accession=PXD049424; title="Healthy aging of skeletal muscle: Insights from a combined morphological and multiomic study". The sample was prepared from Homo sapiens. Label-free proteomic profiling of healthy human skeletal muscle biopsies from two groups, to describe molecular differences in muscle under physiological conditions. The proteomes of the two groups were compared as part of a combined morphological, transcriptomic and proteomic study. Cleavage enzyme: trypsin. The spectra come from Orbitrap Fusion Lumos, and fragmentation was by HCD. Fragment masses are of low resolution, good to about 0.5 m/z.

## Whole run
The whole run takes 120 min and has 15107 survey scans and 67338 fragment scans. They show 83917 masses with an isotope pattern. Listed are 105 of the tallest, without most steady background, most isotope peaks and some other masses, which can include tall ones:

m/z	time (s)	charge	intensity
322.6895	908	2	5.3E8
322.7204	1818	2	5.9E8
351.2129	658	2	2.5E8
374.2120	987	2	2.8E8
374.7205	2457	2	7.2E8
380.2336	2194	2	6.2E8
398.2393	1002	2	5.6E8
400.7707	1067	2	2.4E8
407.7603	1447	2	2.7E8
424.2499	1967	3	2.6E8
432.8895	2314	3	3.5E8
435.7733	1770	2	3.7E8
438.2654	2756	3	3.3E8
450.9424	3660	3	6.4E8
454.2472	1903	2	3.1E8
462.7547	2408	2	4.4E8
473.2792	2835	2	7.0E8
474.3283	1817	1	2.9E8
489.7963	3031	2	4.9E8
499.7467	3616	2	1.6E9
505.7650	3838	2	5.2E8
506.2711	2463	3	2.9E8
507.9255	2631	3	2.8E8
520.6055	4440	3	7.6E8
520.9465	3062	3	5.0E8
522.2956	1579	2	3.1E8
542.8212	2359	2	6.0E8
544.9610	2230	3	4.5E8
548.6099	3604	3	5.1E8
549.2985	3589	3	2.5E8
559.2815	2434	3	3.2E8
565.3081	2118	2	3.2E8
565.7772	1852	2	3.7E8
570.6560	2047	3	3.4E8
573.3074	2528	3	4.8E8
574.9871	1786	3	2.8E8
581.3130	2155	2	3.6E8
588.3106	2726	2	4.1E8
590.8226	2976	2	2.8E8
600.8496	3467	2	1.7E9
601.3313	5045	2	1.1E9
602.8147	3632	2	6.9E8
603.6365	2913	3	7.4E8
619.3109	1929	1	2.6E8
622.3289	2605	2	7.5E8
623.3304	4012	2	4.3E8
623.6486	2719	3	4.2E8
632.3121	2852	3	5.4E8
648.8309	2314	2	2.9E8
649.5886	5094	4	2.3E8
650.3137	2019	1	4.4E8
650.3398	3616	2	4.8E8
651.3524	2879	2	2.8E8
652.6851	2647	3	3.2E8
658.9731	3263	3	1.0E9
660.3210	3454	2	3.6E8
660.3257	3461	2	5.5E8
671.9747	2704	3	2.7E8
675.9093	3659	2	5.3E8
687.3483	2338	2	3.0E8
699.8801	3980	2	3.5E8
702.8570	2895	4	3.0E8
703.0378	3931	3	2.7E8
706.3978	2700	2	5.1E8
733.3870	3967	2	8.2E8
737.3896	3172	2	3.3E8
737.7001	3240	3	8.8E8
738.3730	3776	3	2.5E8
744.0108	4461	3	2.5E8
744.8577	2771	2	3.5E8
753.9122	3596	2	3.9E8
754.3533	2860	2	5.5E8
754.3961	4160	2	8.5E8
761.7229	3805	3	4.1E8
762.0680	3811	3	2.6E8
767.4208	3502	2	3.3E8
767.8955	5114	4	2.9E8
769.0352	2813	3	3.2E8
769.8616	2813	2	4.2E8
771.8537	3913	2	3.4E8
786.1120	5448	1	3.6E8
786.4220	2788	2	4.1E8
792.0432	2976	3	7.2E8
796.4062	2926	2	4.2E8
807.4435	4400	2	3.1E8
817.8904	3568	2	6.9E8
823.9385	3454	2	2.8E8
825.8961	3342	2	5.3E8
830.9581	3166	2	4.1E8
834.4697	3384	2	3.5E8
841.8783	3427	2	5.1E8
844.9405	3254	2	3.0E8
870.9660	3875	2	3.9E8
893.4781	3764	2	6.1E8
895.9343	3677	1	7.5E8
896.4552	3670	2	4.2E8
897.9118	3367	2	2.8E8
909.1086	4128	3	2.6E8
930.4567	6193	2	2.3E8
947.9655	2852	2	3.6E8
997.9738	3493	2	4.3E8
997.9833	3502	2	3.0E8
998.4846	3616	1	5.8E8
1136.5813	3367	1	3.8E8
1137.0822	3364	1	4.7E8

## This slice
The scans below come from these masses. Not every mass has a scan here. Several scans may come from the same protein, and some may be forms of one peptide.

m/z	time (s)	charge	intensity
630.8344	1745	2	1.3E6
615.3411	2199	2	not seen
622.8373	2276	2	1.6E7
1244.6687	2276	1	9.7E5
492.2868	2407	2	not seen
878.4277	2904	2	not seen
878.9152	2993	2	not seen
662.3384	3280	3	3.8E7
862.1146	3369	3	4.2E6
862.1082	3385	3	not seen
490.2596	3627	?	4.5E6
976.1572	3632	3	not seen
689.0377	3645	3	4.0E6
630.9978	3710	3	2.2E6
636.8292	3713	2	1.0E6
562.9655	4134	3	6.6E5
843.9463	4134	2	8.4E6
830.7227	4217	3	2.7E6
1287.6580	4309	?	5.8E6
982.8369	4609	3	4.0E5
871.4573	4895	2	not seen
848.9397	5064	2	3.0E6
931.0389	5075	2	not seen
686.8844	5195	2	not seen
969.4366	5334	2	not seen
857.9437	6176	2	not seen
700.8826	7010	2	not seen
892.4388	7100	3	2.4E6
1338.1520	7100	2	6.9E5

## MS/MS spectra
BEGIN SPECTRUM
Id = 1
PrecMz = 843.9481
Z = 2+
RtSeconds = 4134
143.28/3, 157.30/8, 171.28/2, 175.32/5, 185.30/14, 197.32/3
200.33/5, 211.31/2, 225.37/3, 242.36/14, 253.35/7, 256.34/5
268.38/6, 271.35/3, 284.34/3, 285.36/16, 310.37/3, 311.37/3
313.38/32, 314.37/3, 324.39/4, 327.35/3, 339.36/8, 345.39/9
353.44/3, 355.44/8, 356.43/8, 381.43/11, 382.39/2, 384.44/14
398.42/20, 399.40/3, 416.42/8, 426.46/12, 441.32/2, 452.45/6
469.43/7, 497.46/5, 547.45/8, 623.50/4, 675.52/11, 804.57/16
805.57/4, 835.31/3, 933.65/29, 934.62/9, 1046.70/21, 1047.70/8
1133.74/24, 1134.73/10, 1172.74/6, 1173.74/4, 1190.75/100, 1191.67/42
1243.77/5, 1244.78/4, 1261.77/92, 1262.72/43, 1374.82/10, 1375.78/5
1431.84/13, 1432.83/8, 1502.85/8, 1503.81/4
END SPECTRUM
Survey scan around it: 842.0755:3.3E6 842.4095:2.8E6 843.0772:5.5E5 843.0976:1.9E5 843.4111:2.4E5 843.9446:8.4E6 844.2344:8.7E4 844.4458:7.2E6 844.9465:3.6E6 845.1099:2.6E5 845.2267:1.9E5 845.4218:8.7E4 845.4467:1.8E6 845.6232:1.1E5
Interpreted peaks:
y1 +R	175.32
y3 +GL	345.39
y4 +A	416.42
y5 +M	547.45
y6 +Q	675.52
y7 +E	804.57
y8 +E	933.65
y9 +L	1046.70
y10 +S	1133.74
y11 +G	1190.75
y12 +A	1261.77
y13 +L	1374.82
y14 +G	1431.84
y15 +A	1502.85
b2 +LA	185.30
b3 +A	256.34
b4 +G	313.38
b5 +L	426.46
b6 +A	497.46
y2-NH3	271.35
y3-H2O	327.35
y11-H2O	1172.74
b8-H2O	623.50
a4	285.36
a6	469.43
a5 or y4-H2O	398.42
precursor-H2O++	835.31
y7 M+1	805.57
y8 M+1	934.62
y9 M+1	1047.70
y10 M+1	1134.73
y11 M+1	1191.67
y12 M+1	1262.72
y13 M+1	1375.78
y14 M+1	1432.83
y15 M+1	1503.81
Proposed sequence: LAAGLAGSLEEQMAGLR (near certain, 99%)

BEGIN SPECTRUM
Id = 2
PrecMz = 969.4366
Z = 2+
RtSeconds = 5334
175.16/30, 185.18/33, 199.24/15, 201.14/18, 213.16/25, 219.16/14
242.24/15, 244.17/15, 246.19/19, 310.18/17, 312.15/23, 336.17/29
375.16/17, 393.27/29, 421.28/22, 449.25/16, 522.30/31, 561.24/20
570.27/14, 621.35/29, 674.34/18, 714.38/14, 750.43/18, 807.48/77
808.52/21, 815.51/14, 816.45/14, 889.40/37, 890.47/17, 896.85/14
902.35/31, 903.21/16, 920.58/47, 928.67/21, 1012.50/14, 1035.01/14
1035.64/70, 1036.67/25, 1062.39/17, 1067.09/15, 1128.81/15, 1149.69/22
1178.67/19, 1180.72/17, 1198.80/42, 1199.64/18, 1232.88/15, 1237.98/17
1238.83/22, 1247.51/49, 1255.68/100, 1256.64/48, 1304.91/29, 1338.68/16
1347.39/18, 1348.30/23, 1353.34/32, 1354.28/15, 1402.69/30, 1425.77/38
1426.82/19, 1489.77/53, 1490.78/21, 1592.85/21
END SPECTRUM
Interpreted peaks:
y1 +R	175.16
y2 +A	246.19
y3 +F	393.27
y4 +E	522.30
y5 +V	621.35
y6 +E	750.43
y7 +G	807.48
y8 +L	920.58
y9 +D	1035.64
y10 +Y	1198.80
y11 +G	1255.68
y12 +M[Oxidation]	1402.69
y13 +S	1489.77
b3 +AC[Trioxidation]L	336.17
b4 +I	449.25
y10-H2O	1180.72
a4	421.28
y7 M+1	808.52
y9 M+1	1036.67
y10 M+1	1199.64
y11 M+1	1256.64
y13 M+1	1490.78
Proposed sequence: AC[Trioxidation]LISM[Oxidation]GYDLGEVEFAR (very likely, 85%)

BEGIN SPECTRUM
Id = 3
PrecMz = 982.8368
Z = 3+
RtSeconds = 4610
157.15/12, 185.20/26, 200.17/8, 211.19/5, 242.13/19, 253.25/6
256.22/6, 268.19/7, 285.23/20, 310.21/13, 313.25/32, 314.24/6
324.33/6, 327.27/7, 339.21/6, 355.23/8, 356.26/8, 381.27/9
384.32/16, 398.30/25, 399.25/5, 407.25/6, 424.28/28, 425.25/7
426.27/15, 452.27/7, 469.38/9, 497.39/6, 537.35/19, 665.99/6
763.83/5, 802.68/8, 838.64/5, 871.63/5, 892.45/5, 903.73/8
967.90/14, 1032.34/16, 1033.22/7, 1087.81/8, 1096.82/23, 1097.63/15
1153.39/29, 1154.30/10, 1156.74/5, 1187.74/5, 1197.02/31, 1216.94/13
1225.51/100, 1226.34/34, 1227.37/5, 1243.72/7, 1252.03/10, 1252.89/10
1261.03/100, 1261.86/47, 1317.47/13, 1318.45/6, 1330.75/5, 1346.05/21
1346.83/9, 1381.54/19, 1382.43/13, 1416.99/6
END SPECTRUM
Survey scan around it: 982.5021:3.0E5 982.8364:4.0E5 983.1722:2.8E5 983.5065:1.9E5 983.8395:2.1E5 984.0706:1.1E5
Interpreted peaks:
y2 +YK	310.21
y3 +N	424.28
y4 +I	537.35
y7 +QNI	892.45
y14++	838.64
y16++ +QM	967.90
y17++ +E	1032.34
y19++ +LE	1153.39
y20++ +S	1197.02
y21++ +G	1225.51
y22++ +A	1261.03
y23++ +L	1317.47
y24++ +G	1346.05
y25++ +A	1381.54
b2 +LA	185.20
b3 +A	256.22
b4 +G	313.25
b5 +L	426.27
b6 +A	497.39
y3-NH3	407.25
a2	157.15
a4	285.23
a5	398.30
a6	469.38
y3 M+1	425.25
Proposed sequence: LAAGLAGSLEEQMAGLRQQ[Deamidated]EQNIINYK (long shot, 35%); LAAGLAGSLEEQMAGLRQ[Deamidated]QEQNIINYK (long shot, 35%); LAAGLAGSLEEQ[Deamidated]MAGLRQQEQNIINYK (long shot, 10%); LAAGLAGSLEEQMAGLRQQEQN[Deamidated]IINYK (long shot, 5%)
Positional isomers that this scan does not fully resolve.

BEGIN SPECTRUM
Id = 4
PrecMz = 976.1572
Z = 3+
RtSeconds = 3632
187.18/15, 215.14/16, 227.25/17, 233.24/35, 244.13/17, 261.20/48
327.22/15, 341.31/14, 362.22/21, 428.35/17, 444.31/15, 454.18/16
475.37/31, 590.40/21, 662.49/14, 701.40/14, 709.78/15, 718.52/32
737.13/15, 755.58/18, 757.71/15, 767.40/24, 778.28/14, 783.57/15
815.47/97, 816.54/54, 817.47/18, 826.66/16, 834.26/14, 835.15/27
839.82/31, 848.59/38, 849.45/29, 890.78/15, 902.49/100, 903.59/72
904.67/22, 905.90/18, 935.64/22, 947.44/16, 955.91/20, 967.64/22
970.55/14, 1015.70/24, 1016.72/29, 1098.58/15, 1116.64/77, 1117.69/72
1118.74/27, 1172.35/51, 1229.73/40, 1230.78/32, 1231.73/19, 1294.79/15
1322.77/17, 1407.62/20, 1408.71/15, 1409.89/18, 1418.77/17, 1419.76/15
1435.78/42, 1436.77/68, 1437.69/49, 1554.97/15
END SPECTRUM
Interpreted peaks:
y3 +NTK	362.22
y4 +I	475.37
y5 +D	590.40
y6 +Q	718.52
y7 +P	815.47
y8 +S	902.49
y9 +L	1015.70
y10 +T	1116.64
y11 +I	1229.73
y25++	1407.62
b8	935.64
b12++	662.49
y6-NH3	701.40
y10-H2O	1098.58
b3-H2O	327.22
precursor-H2O+++	970.55
y7 M+1	816.54
y8 M+1	903.59
y11 M+1	1230.78
Proposed sequence: ICQTYGLRPCSTNPYITLSPQDINTK (near certain, 98%)

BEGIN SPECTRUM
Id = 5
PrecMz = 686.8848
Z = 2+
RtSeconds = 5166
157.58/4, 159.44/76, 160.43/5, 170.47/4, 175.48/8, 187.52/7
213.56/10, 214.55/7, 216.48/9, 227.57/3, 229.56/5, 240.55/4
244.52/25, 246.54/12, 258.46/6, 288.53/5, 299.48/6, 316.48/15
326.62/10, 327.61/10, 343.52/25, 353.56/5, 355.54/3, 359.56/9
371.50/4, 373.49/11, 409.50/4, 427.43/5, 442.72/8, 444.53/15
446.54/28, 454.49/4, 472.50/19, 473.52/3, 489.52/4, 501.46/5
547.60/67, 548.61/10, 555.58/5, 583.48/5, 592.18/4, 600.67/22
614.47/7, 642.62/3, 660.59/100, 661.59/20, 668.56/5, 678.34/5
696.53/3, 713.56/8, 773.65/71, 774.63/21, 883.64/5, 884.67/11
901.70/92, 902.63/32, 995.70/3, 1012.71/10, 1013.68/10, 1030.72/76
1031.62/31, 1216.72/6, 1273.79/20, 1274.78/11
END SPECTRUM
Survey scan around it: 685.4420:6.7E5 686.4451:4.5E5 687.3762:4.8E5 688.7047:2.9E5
Interpreted peaks:
y1 +R	175.48
y2 +A	246.54
y3 +I	359.56
y4 +S	446.54
y5 +T	547.60
y6 +L	660.59
y7 +L	773.65
y8 +Q	901.70
y9 +E	1030.72
y10 +W	1216.72
y11 +G	1273.79
b3 +VGW	343.52
b4 +E	472.50
b5 +Q	600.67
b6 +L	713.56
y6-H2O	642.62
y8-H2O	883.64
y8-NH3	884.67
y9-H2O	1012.71
b4-H2O	454.49
b5-NH3	583.48
b6-NH3	696.53
a4	444.53
precursor-H2O++	678.34
imm(W)	159.44
b4 M+1	473.52
y5 M+1	548.61
y6 M+1	661.59
y7 M+1	774.63
y8 M+1	902.63
y9 M+1	1031.62
y11 M+1	1274.78
Proposed sequence: VGWEQLLTSIAR (near certain, 99%)

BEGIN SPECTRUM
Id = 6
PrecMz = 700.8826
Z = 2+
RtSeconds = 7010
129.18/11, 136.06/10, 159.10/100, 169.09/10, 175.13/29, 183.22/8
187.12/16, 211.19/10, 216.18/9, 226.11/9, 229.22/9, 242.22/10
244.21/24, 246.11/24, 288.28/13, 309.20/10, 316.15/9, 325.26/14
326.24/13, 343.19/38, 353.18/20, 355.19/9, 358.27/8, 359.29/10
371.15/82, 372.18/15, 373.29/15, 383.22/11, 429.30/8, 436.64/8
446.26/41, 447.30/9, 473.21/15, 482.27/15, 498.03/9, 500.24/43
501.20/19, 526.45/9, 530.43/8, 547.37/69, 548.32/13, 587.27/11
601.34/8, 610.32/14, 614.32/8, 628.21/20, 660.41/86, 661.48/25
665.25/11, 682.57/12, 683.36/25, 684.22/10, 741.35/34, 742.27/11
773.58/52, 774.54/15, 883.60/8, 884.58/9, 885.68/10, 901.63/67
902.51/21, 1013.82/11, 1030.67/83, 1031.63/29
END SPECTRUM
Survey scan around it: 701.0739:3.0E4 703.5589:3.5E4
Against scan 5, the neutral mass is about 28.00 Da heavier. Shared peaks include that scan's y2, y3, y4, y5, y6, y7, y8 and y9. Shifted by that mass: that scan's b3 to 371.15, b4 to 500.24, b5 to 628.21, b6 to 741.35.
Interpreted peaks:
y1 +R	175.13
y2 +A	246.11
y3 +I	359.29
y4 +S	446.26
y5 +T	547.37
y6 +L	660.41
y7 +L	773.58
y8 +Q	901.63
y9 +E	1030.67
b3 +[Formyl]-VGW	371.15
b4 +E	500.24
b5 +Q	628.21
b6 +L	741.35
y4-NH3	429.30
b3-H2O	353.18
b4-H2O	482.27
b5-H2O	610.32
a3	343.19
imm(W)	159.10
b3 M+1	372.18
y4 M+1	447.30
b4 M+1	501.20
y5 M+1	548.32
y6 M+1	661.48
b6 M+1	742.27
y7 M+1	774.54
y8 M+1	902.51
y9 M+1	1031.63
Proposed sequence: [Formyl]-VGWEQLLTSIAR (very likely, 85%)

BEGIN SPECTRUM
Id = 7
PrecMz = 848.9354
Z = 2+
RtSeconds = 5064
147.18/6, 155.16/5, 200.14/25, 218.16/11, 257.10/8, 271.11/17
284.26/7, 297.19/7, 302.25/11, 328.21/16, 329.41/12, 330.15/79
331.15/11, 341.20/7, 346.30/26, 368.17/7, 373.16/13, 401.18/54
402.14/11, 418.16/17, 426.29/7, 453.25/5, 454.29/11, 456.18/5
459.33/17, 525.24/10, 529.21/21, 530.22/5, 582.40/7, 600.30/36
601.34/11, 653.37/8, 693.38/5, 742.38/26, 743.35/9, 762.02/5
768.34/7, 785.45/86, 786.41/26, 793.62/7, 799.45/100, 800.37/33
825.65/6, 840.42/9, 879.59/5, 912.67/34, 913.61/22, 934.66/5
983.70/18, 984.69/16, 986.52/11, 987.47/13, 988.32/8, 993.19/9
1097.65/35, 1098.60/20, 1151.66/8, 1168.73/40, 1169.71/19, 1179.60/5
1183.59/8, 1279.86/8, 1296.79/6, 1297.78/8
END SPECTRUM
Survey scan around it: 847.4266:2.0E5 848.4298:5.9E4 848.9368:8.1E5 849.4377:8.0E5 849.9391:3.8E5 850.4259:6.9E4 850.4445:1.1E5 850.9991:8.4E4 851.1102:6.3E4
Interpreted peaks:
y1 +K	147.18
y2 +A	218.16
y3 +Q	346.30
y4 +I	459.33
y6 +PW	742.38
y7 +G	799.45
y8 +I	912.67
y9 +A	983.70
y10 +N	1097.65
y11 +A	1168.73
y12 +Q	1296.79
y15++ +FAA	793.62
b3 +[Gln->pyro-Glu]-QFA	330.15
b4 +A	401.18
b5 +Q	529.21
b6 +A	600.30
b8 +NA	785.45
y2-H2O	200.14
y3-H2O	328.21
y11-NH3	1151.66
b6-H2O	582.40
b8-NH3	768.34
a3	302.25
a4	373.16
b4 M+1	402.14
b5 M+1	530.22
b6 M+1	601.34
y6 M+1	743.35
b8 M+1	786.41
y7 M+1	800.37
y8 M+1	913.61
y10 M+1	1098.60
y11 M+1	1169.71
Proposed sequence: [Gln->pyro-Glu]-QFAAQANAIGPWIQAK (very likely, 90%)

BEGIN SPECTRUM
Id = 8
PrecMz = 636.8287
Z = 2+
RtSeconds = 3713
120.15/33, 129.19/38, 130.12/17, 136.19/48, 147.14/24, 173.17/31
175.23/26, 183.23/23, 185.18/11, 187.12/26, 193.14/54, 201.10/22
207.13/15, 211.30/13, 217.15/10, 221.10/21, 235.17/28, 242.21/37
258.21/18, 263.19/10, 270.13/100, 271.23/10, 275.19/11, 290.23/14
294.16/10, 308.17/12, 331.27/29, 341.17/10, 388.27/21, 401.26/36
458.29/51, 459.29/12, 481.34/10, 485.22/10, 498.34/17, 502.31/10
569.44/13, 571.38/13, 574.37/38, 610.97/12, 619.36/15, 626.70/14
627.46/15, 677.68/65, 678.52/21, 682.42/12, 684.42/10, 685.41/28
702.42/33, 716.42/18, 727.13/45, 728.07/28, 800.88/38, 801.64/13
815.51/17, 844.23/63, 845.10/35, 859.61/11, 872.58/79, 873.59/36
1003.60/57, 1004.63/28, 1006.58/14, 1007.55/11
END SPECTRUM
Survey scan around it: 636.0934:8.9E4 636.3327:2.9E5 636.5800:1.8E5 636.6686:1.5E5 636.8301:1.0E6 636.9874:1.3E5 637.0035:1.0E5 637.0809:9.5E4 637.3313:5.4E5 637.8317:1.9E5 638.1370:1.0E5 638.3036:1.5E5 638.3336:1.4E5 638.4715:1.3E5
Interpreted peaks:
y1 +K	147.14
y2 +Q	275.19
y3 +I	388.27
y5 +GE	574.37
y6 +Q	702.42
y7 +I	815.51
y8 +G	872.58
y9 +M	1003.60
y9++	502.31
b3 +[Formyl]-GAI	270.13
b4 +M	401.26
b5 +G	458.29
b6 +I	571.38
y2-NH3	258.21
y6-H2O	684.42
y6-NH3	685.41
b7-NH3	682.42
a3	242.21
a2 or y1-H2O	129.19
b5 M+1	459.29
y8 M+1	873.59
y9 M+1	1004.63
Proposed sequence: [Formyl]-GAIMGIQGEIQK (very likely, 90%)

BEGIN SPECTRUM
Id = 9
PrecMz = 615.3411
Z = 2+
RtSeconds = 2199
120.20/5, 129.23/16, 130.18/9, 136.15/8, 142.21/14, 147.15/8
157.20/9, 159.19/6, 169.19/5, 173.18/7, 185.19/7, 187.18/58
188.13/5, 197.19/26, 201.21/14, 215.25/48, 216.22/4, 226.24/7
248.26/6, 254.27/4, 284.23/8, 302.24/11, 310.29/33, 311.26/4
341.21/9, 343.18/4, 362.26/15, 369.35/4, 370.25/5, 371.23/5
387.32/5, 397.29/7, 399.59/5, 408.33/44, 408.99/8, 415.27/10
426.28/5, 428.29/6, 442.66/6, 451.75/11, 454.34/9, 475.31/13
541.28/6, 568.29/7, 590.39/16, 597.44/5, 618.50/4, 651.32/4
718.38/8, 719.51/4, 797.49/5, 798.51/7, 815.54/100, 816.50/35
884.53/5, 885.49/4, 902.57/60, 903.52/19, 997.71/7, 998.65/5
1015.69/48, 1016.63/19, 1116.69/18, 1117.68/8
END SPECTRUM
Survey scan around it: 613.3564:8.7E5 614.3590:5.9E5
Compared with scan 4, the neutral mass is about 1696.78 Da lighter. The peaks in common include scan 4's y3, y4, y5, y6, y7, y8, y9 and y10.
Interpreted peaks:
y1 +K	147.15
y2 +T	248.26
y3 +N	362.26
y4 +I	475.31
y5 +D	590.39
y6 +Q	718.38
y7 +P	815.54
y7++	408.33
y8 +S	902.57
y8++	451.75
y9 +L	1015.69
y10 +T	1116.69
b2 +IT	215.25
b4 +LS	415.27
y1-H2O	129.23
y7-H2O	797.49
y7-NH3	798.51
y8-H2O	884.53
y9-H2O	997.71
b2-H2O	197.19
b3-H2O	310.29
b4-H2O	397.29
a2	187.18
a4	387.32
y6 M+1	719.51
y7 M+1	816.50
y8 M+1	903.52
y9 M+1	1016.63
y10 M+1	1117.68
Proposed sequence: ITLSPQDINTK (near certain, 99%)

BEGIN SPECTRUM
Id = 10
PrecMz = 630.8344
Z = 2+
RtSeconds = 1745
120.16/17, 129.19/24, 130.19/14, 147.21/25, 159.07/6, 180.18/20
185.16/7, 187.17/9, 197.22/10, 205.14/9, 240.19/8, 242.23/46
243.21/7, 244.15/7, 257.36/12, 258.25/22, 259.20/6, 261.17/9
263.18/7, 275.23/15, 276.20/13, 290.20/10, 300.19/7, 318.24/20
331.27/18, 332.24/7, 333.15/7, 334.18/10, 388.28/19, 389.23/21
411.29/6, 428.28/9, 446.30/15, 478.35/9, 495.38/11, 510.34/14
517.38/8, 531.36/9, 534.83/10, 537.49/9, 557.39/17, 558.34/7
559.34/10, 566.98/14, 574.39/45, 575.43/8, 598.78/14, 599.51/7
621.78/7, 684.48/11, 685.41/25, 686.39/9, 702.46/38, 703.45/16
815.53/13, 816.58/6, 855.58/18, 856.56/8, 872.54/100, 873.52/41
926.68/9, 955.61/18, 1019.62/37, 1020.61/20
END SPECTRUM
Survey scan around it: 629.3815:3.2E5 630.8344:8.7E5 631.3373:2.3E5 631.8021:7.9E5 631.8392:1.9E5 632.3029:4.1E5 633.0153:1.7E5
Compared with scan 8, this peptide measures about 11.99 Da lighter. Shared peaks include scan 8's y1, y2, y3, y5, y6, y7 and y8. Shifted by that mass: scan 8's b4 to 389.23, b5 to 446.30, b6 to 559.34.
Interpreted peaks:
y1 +K	147.21
y2 +Q	275.23
y3 +I	388.28
y4 +E	517.38
y5 +G	574.39
y6 +Q	702.46
y7 +I	815.53
y8 +G	872.54
y9 +M[Oxidation]	1019.62
y9++	510.34
y10++ +I	566.98
b3 +GAI	242.23
b4 +M[Oxidation]	389.23
b5 +G	446.30
b6 +I	559.34
y2-NH3	258.25
y5-NH3	557.39
y6-H2O	684.48
y6-NH3	685.41
b5-H2O	428.28
a6	531.36
b2 or y1-H2O	129.19
y8-NH3 or b9-H2O	855.58
precursor-H2O++	621.78
y5-NH3 M+1	558.34
y5 M+1	575.43
y6-NH3 M+1	686.39
y6 M+1	703.45
y7 M+1	816.58
y9 M+1	1020.61
Proposed sequence: GAIM[Oxidation]GIQGEIQK (near certain, 99%)

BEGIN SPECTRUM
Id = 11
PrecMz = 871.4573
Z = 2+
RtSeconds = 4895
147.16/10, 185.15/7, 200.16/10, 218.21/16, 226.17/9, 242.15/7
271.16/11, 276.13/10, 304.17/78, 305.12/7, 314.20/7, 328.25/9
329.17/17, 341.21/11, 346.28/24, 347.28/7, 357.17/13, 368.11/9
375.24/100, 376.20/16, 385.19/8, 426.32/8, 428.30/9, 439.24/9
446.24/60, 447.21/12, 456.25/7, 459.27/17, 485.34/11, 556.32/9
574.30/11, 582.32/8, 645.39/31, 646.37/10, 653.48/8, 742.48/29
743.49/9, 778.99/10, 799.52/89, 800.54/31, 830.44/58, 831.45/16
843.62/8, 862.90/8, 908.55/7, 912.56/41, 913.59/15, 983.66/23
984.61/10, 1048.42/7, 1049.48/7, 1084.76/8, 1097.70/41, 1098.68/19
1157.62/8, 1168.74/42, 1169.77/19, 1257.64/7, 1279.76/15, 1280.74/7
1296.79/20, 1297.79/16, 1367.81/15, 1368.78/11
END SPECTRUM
Relative to scan 7, this peptide measures about 45.04 Da heavier. Shared peaks include scan 7's y4, y6, y7, y8, y9, y10, y11 and y12. Moved by the same mass: that scan's b3 to 375.24, b4 to 446.24, b5 to 574.30, b8 to 830.44.
Interpreted peaks:
y1 +K	147.16
y2 +A	218.21
y3 +Q	346.28
y4 +I	459.27
y6 +PW	742.48
y7 +G	799.52
y8 +I	912.56
y9 +A	983.66
y10 +N	1097.70
y11 +A	1168.74
y12 +Q	1296.79
y13 +A	1367.81
b2 +[Formyl]-QF	304.17
b3 +A	375.24
b4 +A	446.24
b5 +Q	574.30
b8 +ANA	830.44
y2-H2O	200.16
y3-H2O	328.25
y3-NH3	329.17
y12-NH3	1279.76
b3-H2O	357.17
b4-H2O	428.30
b5-H2O	556.32
a2	276.13
y5 or b6	645.39
b3 M+1	376.20
b4 M+1	447.21
y6 M+1	743.49
y7 M+1	800.54
b8 M+1	831.45
y8 M+1	913.59
y9 M+1	984.61
y10 M+1	1098.68
y11 M+1	1169.77
y12-NH3 M+1	1280.74
y12 M+1	1297.79
y13 M+1	1368.78
Proposed sequence: [Formyl]-QFAAQANAIGPWIQAK (very likely, 90%)

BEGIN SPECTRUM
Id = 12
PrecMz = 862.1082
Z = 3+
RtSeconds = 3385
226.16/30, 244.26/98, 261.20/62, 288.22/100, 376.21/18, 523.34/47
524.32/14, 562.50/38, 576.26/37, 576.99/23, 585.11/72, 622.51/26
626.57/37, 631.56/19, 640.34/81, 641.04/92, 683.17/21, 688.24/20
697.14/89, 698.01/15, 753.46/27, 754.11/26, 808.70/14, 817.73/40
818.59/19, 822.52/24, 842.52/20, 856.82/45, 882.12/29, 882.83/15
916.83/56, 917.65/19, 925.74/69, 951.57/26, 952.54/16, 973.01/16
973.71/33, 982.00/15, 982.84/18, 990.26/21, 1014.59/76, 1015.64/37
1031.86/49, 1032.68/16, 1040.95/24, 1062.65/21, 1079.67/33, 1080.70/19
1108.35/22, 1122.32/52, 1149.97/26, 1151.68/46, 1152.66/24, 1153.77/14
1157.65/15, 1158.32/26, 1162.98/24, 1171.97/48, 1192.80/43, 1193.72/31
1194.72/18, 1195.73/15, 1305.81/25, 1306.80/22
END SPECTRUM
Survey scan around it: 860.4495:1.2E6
Interpreted peaks:
y2 +NK	261.20
y3 +D	376.21
y4 +F	523.34
y5 +V	622.51
y7 +SL	822.52
y8 +E	951.57
y9 +Q	1079.67
y10 +L	1192.80
y11 +L	1305.81
b7	842.52
b9 +GD	1014.59
b10 +H	1151.68
b11++ +Q	640.34
b12++ +L	697.14
b13++ +L	753.46
b14++ +Q	817.73
b15++ +E	882.12
b16++ +S	925.74
b17++ +L	982.00
b18++ +V	1031.86
b20++ +FD	1162.98
y2-NH3	244.26
b11-H2O++	631.56
b14-H2O++	808.70
y4 M+1	524.32
y8 M+1	952.54
b9 M+1	1015.64
y9 M+1	1080.70
b10 M+1	1152.66
y10 M+1	1193.72
y11 M+1	1306.80
Proposed sequence: TNIDRLEGDHQLLQESLVFDNK (near certain, 99%)

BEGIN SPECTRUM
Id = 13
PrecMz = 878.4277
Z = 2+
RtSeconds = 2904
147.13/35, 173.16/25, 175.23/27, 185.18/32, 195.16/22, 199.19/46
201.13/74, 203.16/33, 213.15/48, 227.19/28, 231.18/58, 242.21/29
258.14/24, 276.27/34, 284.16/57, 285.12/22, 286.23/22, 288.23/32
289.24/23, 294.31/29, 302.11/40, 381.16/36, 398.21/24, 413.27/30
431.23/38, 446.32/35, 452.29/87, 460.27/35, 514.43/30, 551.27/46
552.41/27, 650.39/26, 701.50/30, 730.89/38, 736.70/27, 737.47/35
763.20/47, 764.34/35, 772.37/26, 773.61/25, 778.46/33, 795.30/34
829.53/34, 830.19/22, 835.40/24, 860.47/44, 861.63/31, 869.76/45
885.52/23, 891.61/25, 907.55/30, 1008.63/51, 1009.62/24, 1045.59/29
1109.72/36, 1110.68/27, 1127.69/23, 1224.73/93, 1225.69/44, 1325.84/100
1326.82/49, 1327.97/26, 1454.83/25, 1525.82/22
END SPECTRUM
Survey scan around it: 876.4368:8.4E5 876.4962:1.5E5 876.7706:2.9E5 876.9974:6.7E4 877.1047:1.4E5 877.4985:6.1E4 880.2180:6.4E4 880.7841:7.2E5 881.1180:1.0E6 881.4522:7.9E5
Interpreted peaks:
y1 +K	147.13
y2 +F	294.31
y3 +S	381.16
y4 +A	452.29
y5 +V	551.27
y6 +V	650.39
y7 +Q	778.46
y8 +E	907.55
y9 +T	1008.63
y10 +T	1109.72
y11 +D	1224.73
y12 +T	1325.84
y13 +E	1454.83
y14 +A	1525.82
b2 +ET	231.18
b3 +A	302.11
b4 +E	431.23
y2-H2O	276.27
b2-H2O	213.15
b3-H2O	284.16
b4-H2O	413.27
b5-H2O	514.43
a2	203.16
precursor-H2O++	869.76
y9 M+1	1009.62
y10 M+1	1110.68
y11 M+1	1225.69
y12 M+1	1326.82
Proposed sequence: ETAETDTTEQVVASFK (very likely, 90%)

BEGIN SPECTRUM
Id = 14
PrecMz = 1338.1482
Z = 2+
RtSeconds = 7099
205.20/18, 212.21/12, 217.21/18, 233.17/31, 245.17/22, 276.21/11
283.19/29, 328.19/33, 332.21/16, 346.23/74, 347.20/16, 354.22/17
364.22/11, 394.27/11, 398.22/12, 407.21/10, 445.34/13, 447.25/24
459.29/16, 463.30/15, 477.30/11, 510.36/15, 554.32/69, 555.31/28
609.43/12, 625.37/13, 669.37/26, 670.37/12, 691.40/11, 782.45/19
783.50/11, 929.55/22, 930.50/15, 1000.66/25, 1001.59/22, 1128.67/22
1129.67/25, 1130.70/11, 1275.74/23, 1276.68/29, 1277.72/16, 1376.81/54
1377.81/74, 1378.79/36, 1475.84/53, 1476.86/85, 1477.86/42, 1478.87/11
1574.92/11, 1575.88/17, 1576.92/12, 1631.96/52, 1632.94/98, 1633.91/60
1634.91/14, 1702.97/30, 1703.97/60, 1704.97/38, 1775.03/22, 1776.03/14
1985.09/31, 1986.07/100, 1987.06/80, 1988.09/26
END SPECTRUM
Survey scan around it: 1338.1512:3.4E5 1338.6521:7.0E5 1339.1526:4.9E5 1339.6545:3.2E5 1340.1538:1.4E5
Interpreted peaks:
y2 +TR	276.21
y3 +M	407.21
y4 +F	554.32
y5 +D	669.37
y6 +I	782.45
y7 +F	929.55
y8 +A	1000.66
y9 +Q	1128.67
y10 +F	1275.74
y11 +T	1376.81
y12 +V	1475.84
y13 +V	1574.92
y14 +G	1631.96
y15 +A	1702.97
y18 +PNA	1985.09
b2 +IM	245.17
b3 +T	346.23
b4 +M	477.30
b6 +VD	691.40
b3-H2O	328.19
b4-H2O	459.29
a2	217.21
y4 M+1	555.31
y5 M+1	670.37
y6 M+1	783.50
y7 M+1	930.50
Proposed sequence: IMTMVDPNAAGVVTFQAFIDFMTR (near certain, 99%)

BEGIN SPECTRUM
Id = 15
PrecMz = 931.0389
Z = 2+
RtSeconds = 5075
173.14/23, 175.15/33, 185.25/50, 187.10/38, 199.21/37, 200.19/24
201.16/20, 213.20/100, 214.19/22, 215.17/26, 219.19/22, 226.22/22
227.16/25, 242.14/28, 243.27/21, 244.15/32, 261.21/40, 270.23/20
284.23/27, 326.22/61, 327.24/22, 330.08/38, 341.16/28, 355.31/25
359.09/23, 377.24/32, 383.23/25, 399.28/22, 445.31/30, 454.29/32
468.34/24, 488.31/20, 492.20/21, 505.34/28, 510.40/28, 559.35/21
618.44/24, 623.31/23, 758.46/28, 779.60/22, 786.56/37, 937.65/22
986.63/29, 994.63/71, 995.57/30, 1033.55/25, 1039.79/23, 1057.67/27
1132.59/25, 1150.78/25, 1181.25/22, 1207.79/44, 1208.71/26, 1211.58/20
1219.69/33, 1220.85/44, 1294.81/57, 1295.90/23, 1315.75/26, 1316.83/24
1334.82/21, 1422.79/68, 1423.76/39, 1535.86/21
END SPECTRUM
Interpreted peaks:
y3 +VMK	377.24
y4 +Q	505.34
y5 +I	618.44
y8 +TFA	937.65
y9 +G	994.63
y11 +GV	1150.78
y12 +G	1207.79
y13 +S	1294.81
y15 +GA	1422.79
y16 +L	1535.86
b2 +VL	213.20
b3 +I	326.22
y2-NH3	261.21
y4-NH3	488.31
a2	185.25
a5	468.34
y9 M+1	995.57
y12 M+1	1208.71
y13 M+1	1295.90
y15 M+1	1423.76
Proposed sequence: VLILGASGGVGTFAIQVMK (near certain, 99%)

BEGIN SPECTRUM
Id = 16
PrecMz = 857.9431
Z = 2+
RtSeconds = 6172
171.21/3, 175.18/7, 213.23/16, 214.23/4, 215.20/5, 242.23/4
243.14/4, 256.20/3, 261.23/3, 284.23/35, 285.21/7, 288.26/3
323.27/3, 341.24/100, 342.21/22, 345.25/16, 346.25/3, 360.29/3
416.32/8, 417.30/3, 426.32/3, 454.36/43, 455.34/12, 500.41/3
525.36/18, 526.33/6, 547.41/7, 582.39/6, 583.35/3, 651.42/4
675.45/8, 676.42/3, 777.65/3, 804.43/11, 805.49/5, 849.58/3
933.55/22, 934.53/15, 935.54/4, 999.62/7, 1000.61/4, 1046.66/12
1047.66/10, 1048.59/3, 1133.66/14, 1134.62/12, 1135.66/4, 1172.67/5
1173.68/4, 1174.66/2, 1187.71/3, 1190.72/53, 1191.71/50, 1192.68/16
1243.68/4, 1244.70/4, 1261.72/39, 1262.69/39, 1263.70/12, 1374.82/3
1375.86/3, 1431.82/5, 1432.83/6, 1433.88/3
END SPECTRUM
Against scan 1, the neutral mass is about 27.99 Da heavier. Shared peaks include that scan's y7, y8, y9, y10, y11, y12, y13 and y14. Moved by the same mass: scan 1's b2 to 213.23, b3 to 284.23, b4 to 341.24, b5 to 454.36, b6 to 525.36.
Interpreted peaks:
y1 +R	175.18
y2 +L	288.26
y3 +G	345.25
y4 +A	416.32
y5 +M	547.41
y6 +Q	675.45
y7 +E	804.43
y8 +E	933.55
y9 +L	1046.66
y10 +S	1133.66
y11 +G	1190.72
y12 +A	1261.72
y13 +L	1374.82
y14 +G	1431.82
b2 +[Formyl]-LA	213.23
b3 +A	284.23
b4 +G	341.24
b5 +L	454.36
b6 +A	525.36
b7 +G	582.39
y11-H2O	1172.67
y12-H2O	1243.68
y12-NH3	1244.70
b4-H2O	323.27
b8-H2O	651.42
a3	256.20
a5	426.32
b5 M+1	455.34
b6 M+1	526.33
b7 M+1	583.35
y6 M+1	676.42
y7 M+1	805.49
y8 M+1	934.53
y9 M+1	1047.66
y10 M+1	1134.62
y11 M+1	1191.71
y12 M+1	1262.69
y13 M+1	1375.86
Proposed sequence: [Formyl]-LAAGLAGSLEEQMAGLR (very likely, 90%)

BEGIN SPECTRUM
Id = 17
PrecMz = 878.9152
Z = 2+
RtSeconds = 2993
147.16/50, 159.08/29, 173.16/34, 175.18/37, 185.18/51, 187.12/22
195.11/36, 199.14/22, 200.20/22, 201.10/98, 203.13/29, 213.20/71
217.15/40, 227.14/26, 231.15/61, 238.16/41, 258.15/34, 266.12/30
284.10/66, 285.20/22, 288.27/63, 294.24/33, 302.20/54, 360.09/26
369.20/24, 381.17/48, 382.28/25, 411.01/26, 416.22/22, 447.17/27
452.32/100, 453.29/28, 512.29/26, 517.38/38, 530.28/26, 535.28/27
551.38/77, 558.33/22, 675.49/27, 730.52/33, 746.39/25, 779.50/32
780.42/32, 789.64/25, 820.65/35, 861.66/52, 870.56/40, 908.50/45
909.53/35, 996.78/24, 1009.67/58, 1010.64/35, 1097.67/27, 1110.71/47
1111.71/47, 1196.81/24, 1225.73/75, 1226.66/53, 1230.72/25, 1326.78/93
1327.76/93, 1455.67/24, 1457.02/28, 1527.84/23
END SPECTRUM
Against scan 13, this peptide measures about 0.98 Da heavier. Recurring here: that scan's b2, b3, y1, y2, y3, y4 and y5.
Interpreted peaks:
y1 +K	147.16
y2 +F	294.24
y3 +S	381.17
y4 +A	452.32
y5 +V	551.38
y7 +Q[Deamidated]V	779.50
y8 +E	908.50
y9 +T	1009.67
y10 +T	1110.71
y11 +D	1225.73
y12 +T	1326.78
y13 +E	1455.67
b2 +ET	231.15
b3 +A	302.20
b2-H2O	213.20
b3-H2O	284.10
a2	203.13
y4 M+1	453.29
y9 M+1	1010.64
y11 M+1	1226.66
y12 M+1	1327.76
Proposed sequence: ETAETDTTEQ[Deamidated]VVASFK (very likely, 95%)

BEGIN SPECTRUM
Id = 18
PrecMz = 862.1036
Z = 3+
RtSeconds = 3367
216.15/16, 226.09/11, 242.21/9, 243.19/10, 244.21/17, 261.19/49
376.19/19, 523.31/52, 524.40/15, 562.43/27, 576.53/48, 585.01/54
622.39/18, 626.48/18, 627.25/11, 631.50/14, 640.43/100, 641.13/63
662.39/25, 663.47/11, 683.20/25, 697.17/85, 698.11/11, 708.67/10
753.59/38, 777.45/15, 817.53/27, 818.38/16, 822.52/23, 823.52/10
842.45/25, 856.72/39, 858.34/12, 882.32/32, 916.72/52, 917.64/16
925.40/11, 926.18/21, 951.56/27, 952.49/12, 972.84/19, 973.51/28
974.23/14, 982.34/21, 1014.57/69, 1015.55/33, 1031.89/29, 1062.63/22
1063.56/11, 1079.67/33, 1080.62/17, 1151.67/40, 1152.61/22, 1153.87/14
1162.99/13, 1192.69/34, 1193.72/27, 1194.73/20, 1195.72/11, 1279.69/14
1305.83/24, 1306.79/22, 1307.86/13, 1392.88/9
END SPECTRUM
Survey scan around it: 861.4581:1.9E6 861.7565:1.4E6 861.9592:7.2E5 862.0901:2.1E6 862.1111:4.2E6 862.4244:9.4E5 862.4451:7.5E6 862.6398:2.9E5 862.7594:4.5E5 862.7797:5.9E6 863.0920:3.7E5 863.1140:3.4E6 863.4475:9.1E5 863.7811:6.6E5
The same precursor as scan 12 and at about the same time. Shared peaks include scan 12's y3, y4, y5, y7, y8, y9, y10 and y11.
Interpreted peaks:
y2 +NK	261.19
y3 +D	376.19
y4 +F	523.31
y5 +V	622.39
y7 +SL	822.52
y8 +E	951.56
y9 +Q	1079.67
y10 +L	1192.69
y11 +L	1305.83
b2 +TN	216.15
b7	842.45
b9 +GD	1014.57
b10 +H	1151.67
b10++	576.53
b11 +Q	1279.69
b11++	640.43
b12 +L	1392.88
b12++	697.17
b13++ +L	753.59
b14++ +Q	817.53
b15++ +E	882.32
b16++ +S	925.40
b17++ +L	982.34
b18++ +V	1031.89
b20++ +FD	1162.99
y2-H2O	243.19
y2-NH3	244.21
b11-H2O++	631.50
b16-H2O++	916.72
b20-H2O++	1153.87
y4 M+1	524.40
y7 M+1	823.52
y8 M+1	952.49
b9 M+1	1015.55
y9 M+1	1080.62
b10 M+1	1152.61
y10 M+1	1193.72
y11 M+1	1306.79
Proposed sequence: TNIDRLEGDHQLLQESLVFDNK (near certain, 99%)

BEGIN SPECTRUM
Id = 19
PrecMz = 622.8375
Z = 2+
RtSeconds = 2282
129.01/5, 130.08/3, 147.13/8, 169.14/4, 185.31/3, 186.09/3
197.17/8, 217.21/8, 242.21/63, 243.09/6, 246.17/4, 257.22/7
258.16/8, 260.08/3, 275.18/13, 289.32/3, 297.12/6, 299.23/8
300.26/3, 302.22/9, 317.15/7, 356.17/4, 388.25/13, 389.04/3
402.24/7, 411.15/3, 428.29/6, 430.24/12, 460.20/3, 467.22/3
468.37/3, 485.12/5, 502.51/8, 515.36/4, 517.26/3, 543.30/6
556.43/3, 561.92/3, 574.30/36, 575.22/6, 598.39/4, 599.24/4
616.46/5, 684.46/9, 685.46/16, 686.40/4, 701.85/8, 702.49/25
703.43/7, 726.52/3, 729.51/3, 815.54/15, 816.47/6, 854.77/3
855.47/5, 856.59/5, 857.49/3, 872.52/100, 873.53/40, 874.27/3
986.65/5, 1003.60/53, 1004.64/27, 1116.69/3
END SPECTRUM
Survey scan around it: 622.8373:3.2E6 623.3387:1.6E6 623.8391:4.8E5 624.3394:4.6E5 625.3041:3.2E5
Against scan 10, the neutral mass is about 15.99 Da lighter. The peaks in common include scan 10's y1, y2, y3, y4, y5, y6, y7 and y8. Shifted by that mass, divided by the ion's charge: that scan's b5 to 430.24, b6 to 543.30, y9 to 1003.60, y9++ to 502.51.
Interpreted peaks:
y1 +K	147.13
y2 +Q	275.18
y3 +I	388.25
y4 +E	517.26
y5 +G	574.30
y6 +Q	702.49
y7 +I	815.54
y8 +G	872.52
y9 +M	1003.60
y9++	502.51
y10 +I	1116.69
b2 +GA	129.01
b3 +I	242.21
b5 +MG	430.24
b6 +I	543.30
b9 +QGE	857.49
y2-H2O	257.22
y2-NH3	258.16
y5-H2O	556.43
y6-H2O	684.46
y6-NH3	685.46
y8-NH3	855.47
a5	402.24
a6	515.36
y5 M+1	575.22
y6-NH3 M+1	686.40
y6 M+1	703.43
y7 M+1	816.47
y8 M+1	873.53
y9 M+1	1004.64
Proposed sequence: GAIMGIQGEIQK (near certain, 99%)

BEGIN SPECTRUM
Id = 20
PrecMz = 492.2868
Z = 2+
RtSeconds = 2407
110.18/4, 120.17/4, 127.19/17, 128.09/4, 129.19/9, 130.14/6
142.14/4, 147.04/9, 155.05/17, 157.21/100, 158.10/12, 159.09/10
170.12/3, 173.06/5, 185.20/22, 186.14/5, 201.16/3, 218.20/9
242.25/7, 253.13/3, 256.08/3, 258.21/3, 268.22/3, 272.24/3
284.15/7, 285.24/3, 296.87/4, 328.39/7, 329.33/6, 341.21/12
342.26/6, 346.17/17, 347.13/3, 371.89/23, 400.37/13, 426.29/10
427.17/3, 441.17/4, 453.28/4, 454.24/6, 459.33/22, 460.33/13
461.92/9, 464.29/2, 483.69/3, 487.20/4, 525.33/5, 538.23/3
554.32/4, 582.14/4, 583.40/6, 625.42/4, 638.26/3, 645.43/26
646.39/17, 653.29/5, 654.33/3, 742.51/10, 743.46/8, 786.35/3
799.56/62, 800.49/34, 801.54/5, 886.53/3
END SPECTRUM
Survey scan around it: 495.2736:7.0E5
Relative to scan 7, this peptide measures about 713.30 Da lighter. Shared peaks include that scan's y1, y2, y3, y4, y6 and y7.
Interpreted peaks:
y1 +K	147.04
y2 +A	218.20
y3 +Q	346.17
y4 +I	459.33
y5 +W	645.43
y6 +P	742.51
y6++	371.89
y7 +G	799.56
y7++	400.37
b2 +AI	185.20
b3 +G	242.25
b5 +PW	525.33
y1-H2O	129.19
y2-NH3	201.16
a2	157.21
y7 M+1	800.49
Proposed sequence: AIGPWIQAK (near certain, 99%)

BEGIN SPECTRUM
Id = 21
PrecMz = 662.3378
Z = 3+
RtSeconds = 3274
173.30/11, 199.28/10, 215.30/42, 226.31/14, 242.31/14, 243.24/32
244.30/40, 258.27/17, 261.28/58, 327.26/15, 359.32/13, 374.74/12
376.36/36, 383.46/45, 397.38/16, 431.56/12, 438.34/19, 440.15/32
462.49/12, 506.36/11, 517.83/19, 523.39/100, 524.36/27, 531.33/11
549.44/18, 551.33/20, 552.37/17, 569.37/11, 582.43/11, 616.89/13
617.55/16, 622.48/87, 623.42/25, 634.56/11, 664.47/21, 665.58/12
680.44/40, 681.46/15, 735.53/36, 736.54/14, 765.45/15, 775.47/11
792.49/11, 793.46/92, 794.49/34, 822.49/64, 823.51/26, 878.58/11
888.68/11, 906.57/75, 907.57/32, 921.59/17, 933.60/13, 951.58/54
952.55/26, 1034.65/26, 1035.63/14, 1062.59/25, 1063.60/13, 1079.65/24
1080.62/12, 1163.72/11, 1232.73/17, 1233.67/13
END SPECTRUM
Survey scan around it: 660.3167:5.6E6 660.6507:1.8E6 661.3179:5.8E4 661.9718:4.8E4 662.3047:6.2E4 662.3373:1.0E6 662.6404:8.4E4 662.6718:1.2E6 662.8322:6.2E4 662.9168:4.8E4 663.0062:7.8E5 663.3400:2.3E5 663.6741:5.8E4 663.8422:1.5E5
Against scan 18, the neutral mass is about 599.30 Da lighter. The peaks in common include that scan's y2, y3, y4, y5, y7, y8 and y9. Moved by the same mass, divided by the ion's charge: scan 18's b7 to 243.24 (b2 here), b11 to 680.44 (b6 here), b12 to 793.46 (b7 here), b14++ to 517.83 (b9++ here), b15++ to 582.43 (b10++ here).
Interpreted peaks:
y2 +NK	261.28
y3 +D	376.36
y4 +F	523.39
y5 +V	622.48
y6 +L	735.53
y7 +S	822.49
y8 +E	951.58
y9 +Q	1079.65
b2 +LE	243.24
b6	680.44
b7 +L	793.46
b8 +L	906.57
b9 +Q	1034.65
b9++	517.83
b10 +E	1163.72
b10++	582.43
y4-NH3	506.36
y8-H2O	933.60
y9-NH3	1062.59
b7-H2O	775.47
b11-H2O	1232.73
b11-H2O++	616.89
a2	215.30
a7	765.45
b7++ or b4-H2O	397.38
y4 M+1	524.36
y5 M+1	623.42
b6 M+1	681.46
y6 M+1	736.54
b7 M+1	794.49
y7 M+1	823.51
b8 M+1	907.57
y8 M+1	952.55
b9 M+1	1035.63
y9-NH3 M+1	1063.60
y9 M+1	1080.62
b11-H2O M+1	1233.67
Proposed sequence: LEGDHQLLQESLVFDNK (near certain, 99%)

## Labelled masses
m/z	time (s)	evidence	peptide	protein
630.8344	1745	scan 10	GAIM[Oxidation]GIQGEIQK	ACTN3
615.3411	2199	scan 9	ITLSPQDINTK	ACTN3
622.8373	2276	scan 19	GAIMGIQGEIQK	ACTN3
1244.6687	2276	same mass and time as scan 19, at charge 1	GAIMGIQGEIQK	ACTN3
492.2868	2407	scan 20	AIGPWIQAK	ACTN3
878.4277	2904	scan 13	ETAETDTTEQVVASFK	ACTN3
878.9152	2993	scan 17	ETAETDTTEQ[Deamidated]VVASFK	ACTN3
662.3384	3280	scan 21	LEGDHQLLQESLVFDNK	ACTN3
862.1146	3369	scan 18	TNIDRLEGDHQLLQESLVFDNK	ACTN3
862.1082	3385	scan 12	TNIDRLEGDHQLLQESLVFDNK	ACTN3
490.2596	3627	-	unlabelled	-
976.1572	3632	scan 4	ICQTYGLRPCSTNPYITLSPQDINTK	ACTN3
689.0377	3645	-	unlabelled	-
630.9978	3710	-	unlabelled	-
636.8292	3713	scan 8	[Formyl]-GAIMGIQGEIQK	ACTN3
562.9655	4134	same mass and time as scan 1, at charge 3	LAAGLAGSLEEQMAGLR	ACTN3
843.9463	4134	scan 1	LAAGLAGSLEEQMAGLR	ACTN3
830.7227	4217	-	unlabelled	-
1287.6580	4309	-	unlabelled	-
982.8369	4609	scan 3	LAAGLAGSLEEQMAGLRQQ[Deamidated]EQNIINYK (site uncertain)	ACTN3
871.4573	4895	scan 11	[Formyl]-QFAAQANAIGPWIQAK	ACTN3
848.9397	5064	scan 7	[Gln->pyro-Glu]-QFAAQANAIGPWIQAK	ACTN3
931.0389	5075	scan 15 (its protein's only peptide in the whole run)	VLILGASGGVGTFAIQVMK	RTN4IP1 (rests on one peptide)
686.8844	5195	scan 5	VGWEQLLTSIAR	ACTN3
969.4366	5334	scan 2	AC[Trioxidation]LISM[Oxidation]GYDLGEVEFAR	ACTN3
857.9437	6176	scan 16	[Formyl]-LAAGLAGSLEEQMAGLR	ACTN3
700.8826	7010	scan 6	[Formyl]-VGWEQLLTSIAR	ACTN3
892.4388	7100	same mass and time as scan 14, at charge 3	IMTMVDPNAAGVVTFQAFIDFMTR	ACTN3
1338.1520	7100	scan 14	IMTMVDPNAAGVVTFQAFIDFMTR	ACTN3

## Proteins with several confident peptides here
- Scans 1, 2, 3, 4, 5, 6, 7, 8, 9, 10, 11, 12, 13, 14, 16, 17, 18, 19, 20 and 21: 13 peptides of Alpha-actinin-3 (ACTN3, Q08043). These scans cover residues 580-617, 648-663, 670-718, 729-740 and 787-843 of its 901 residues.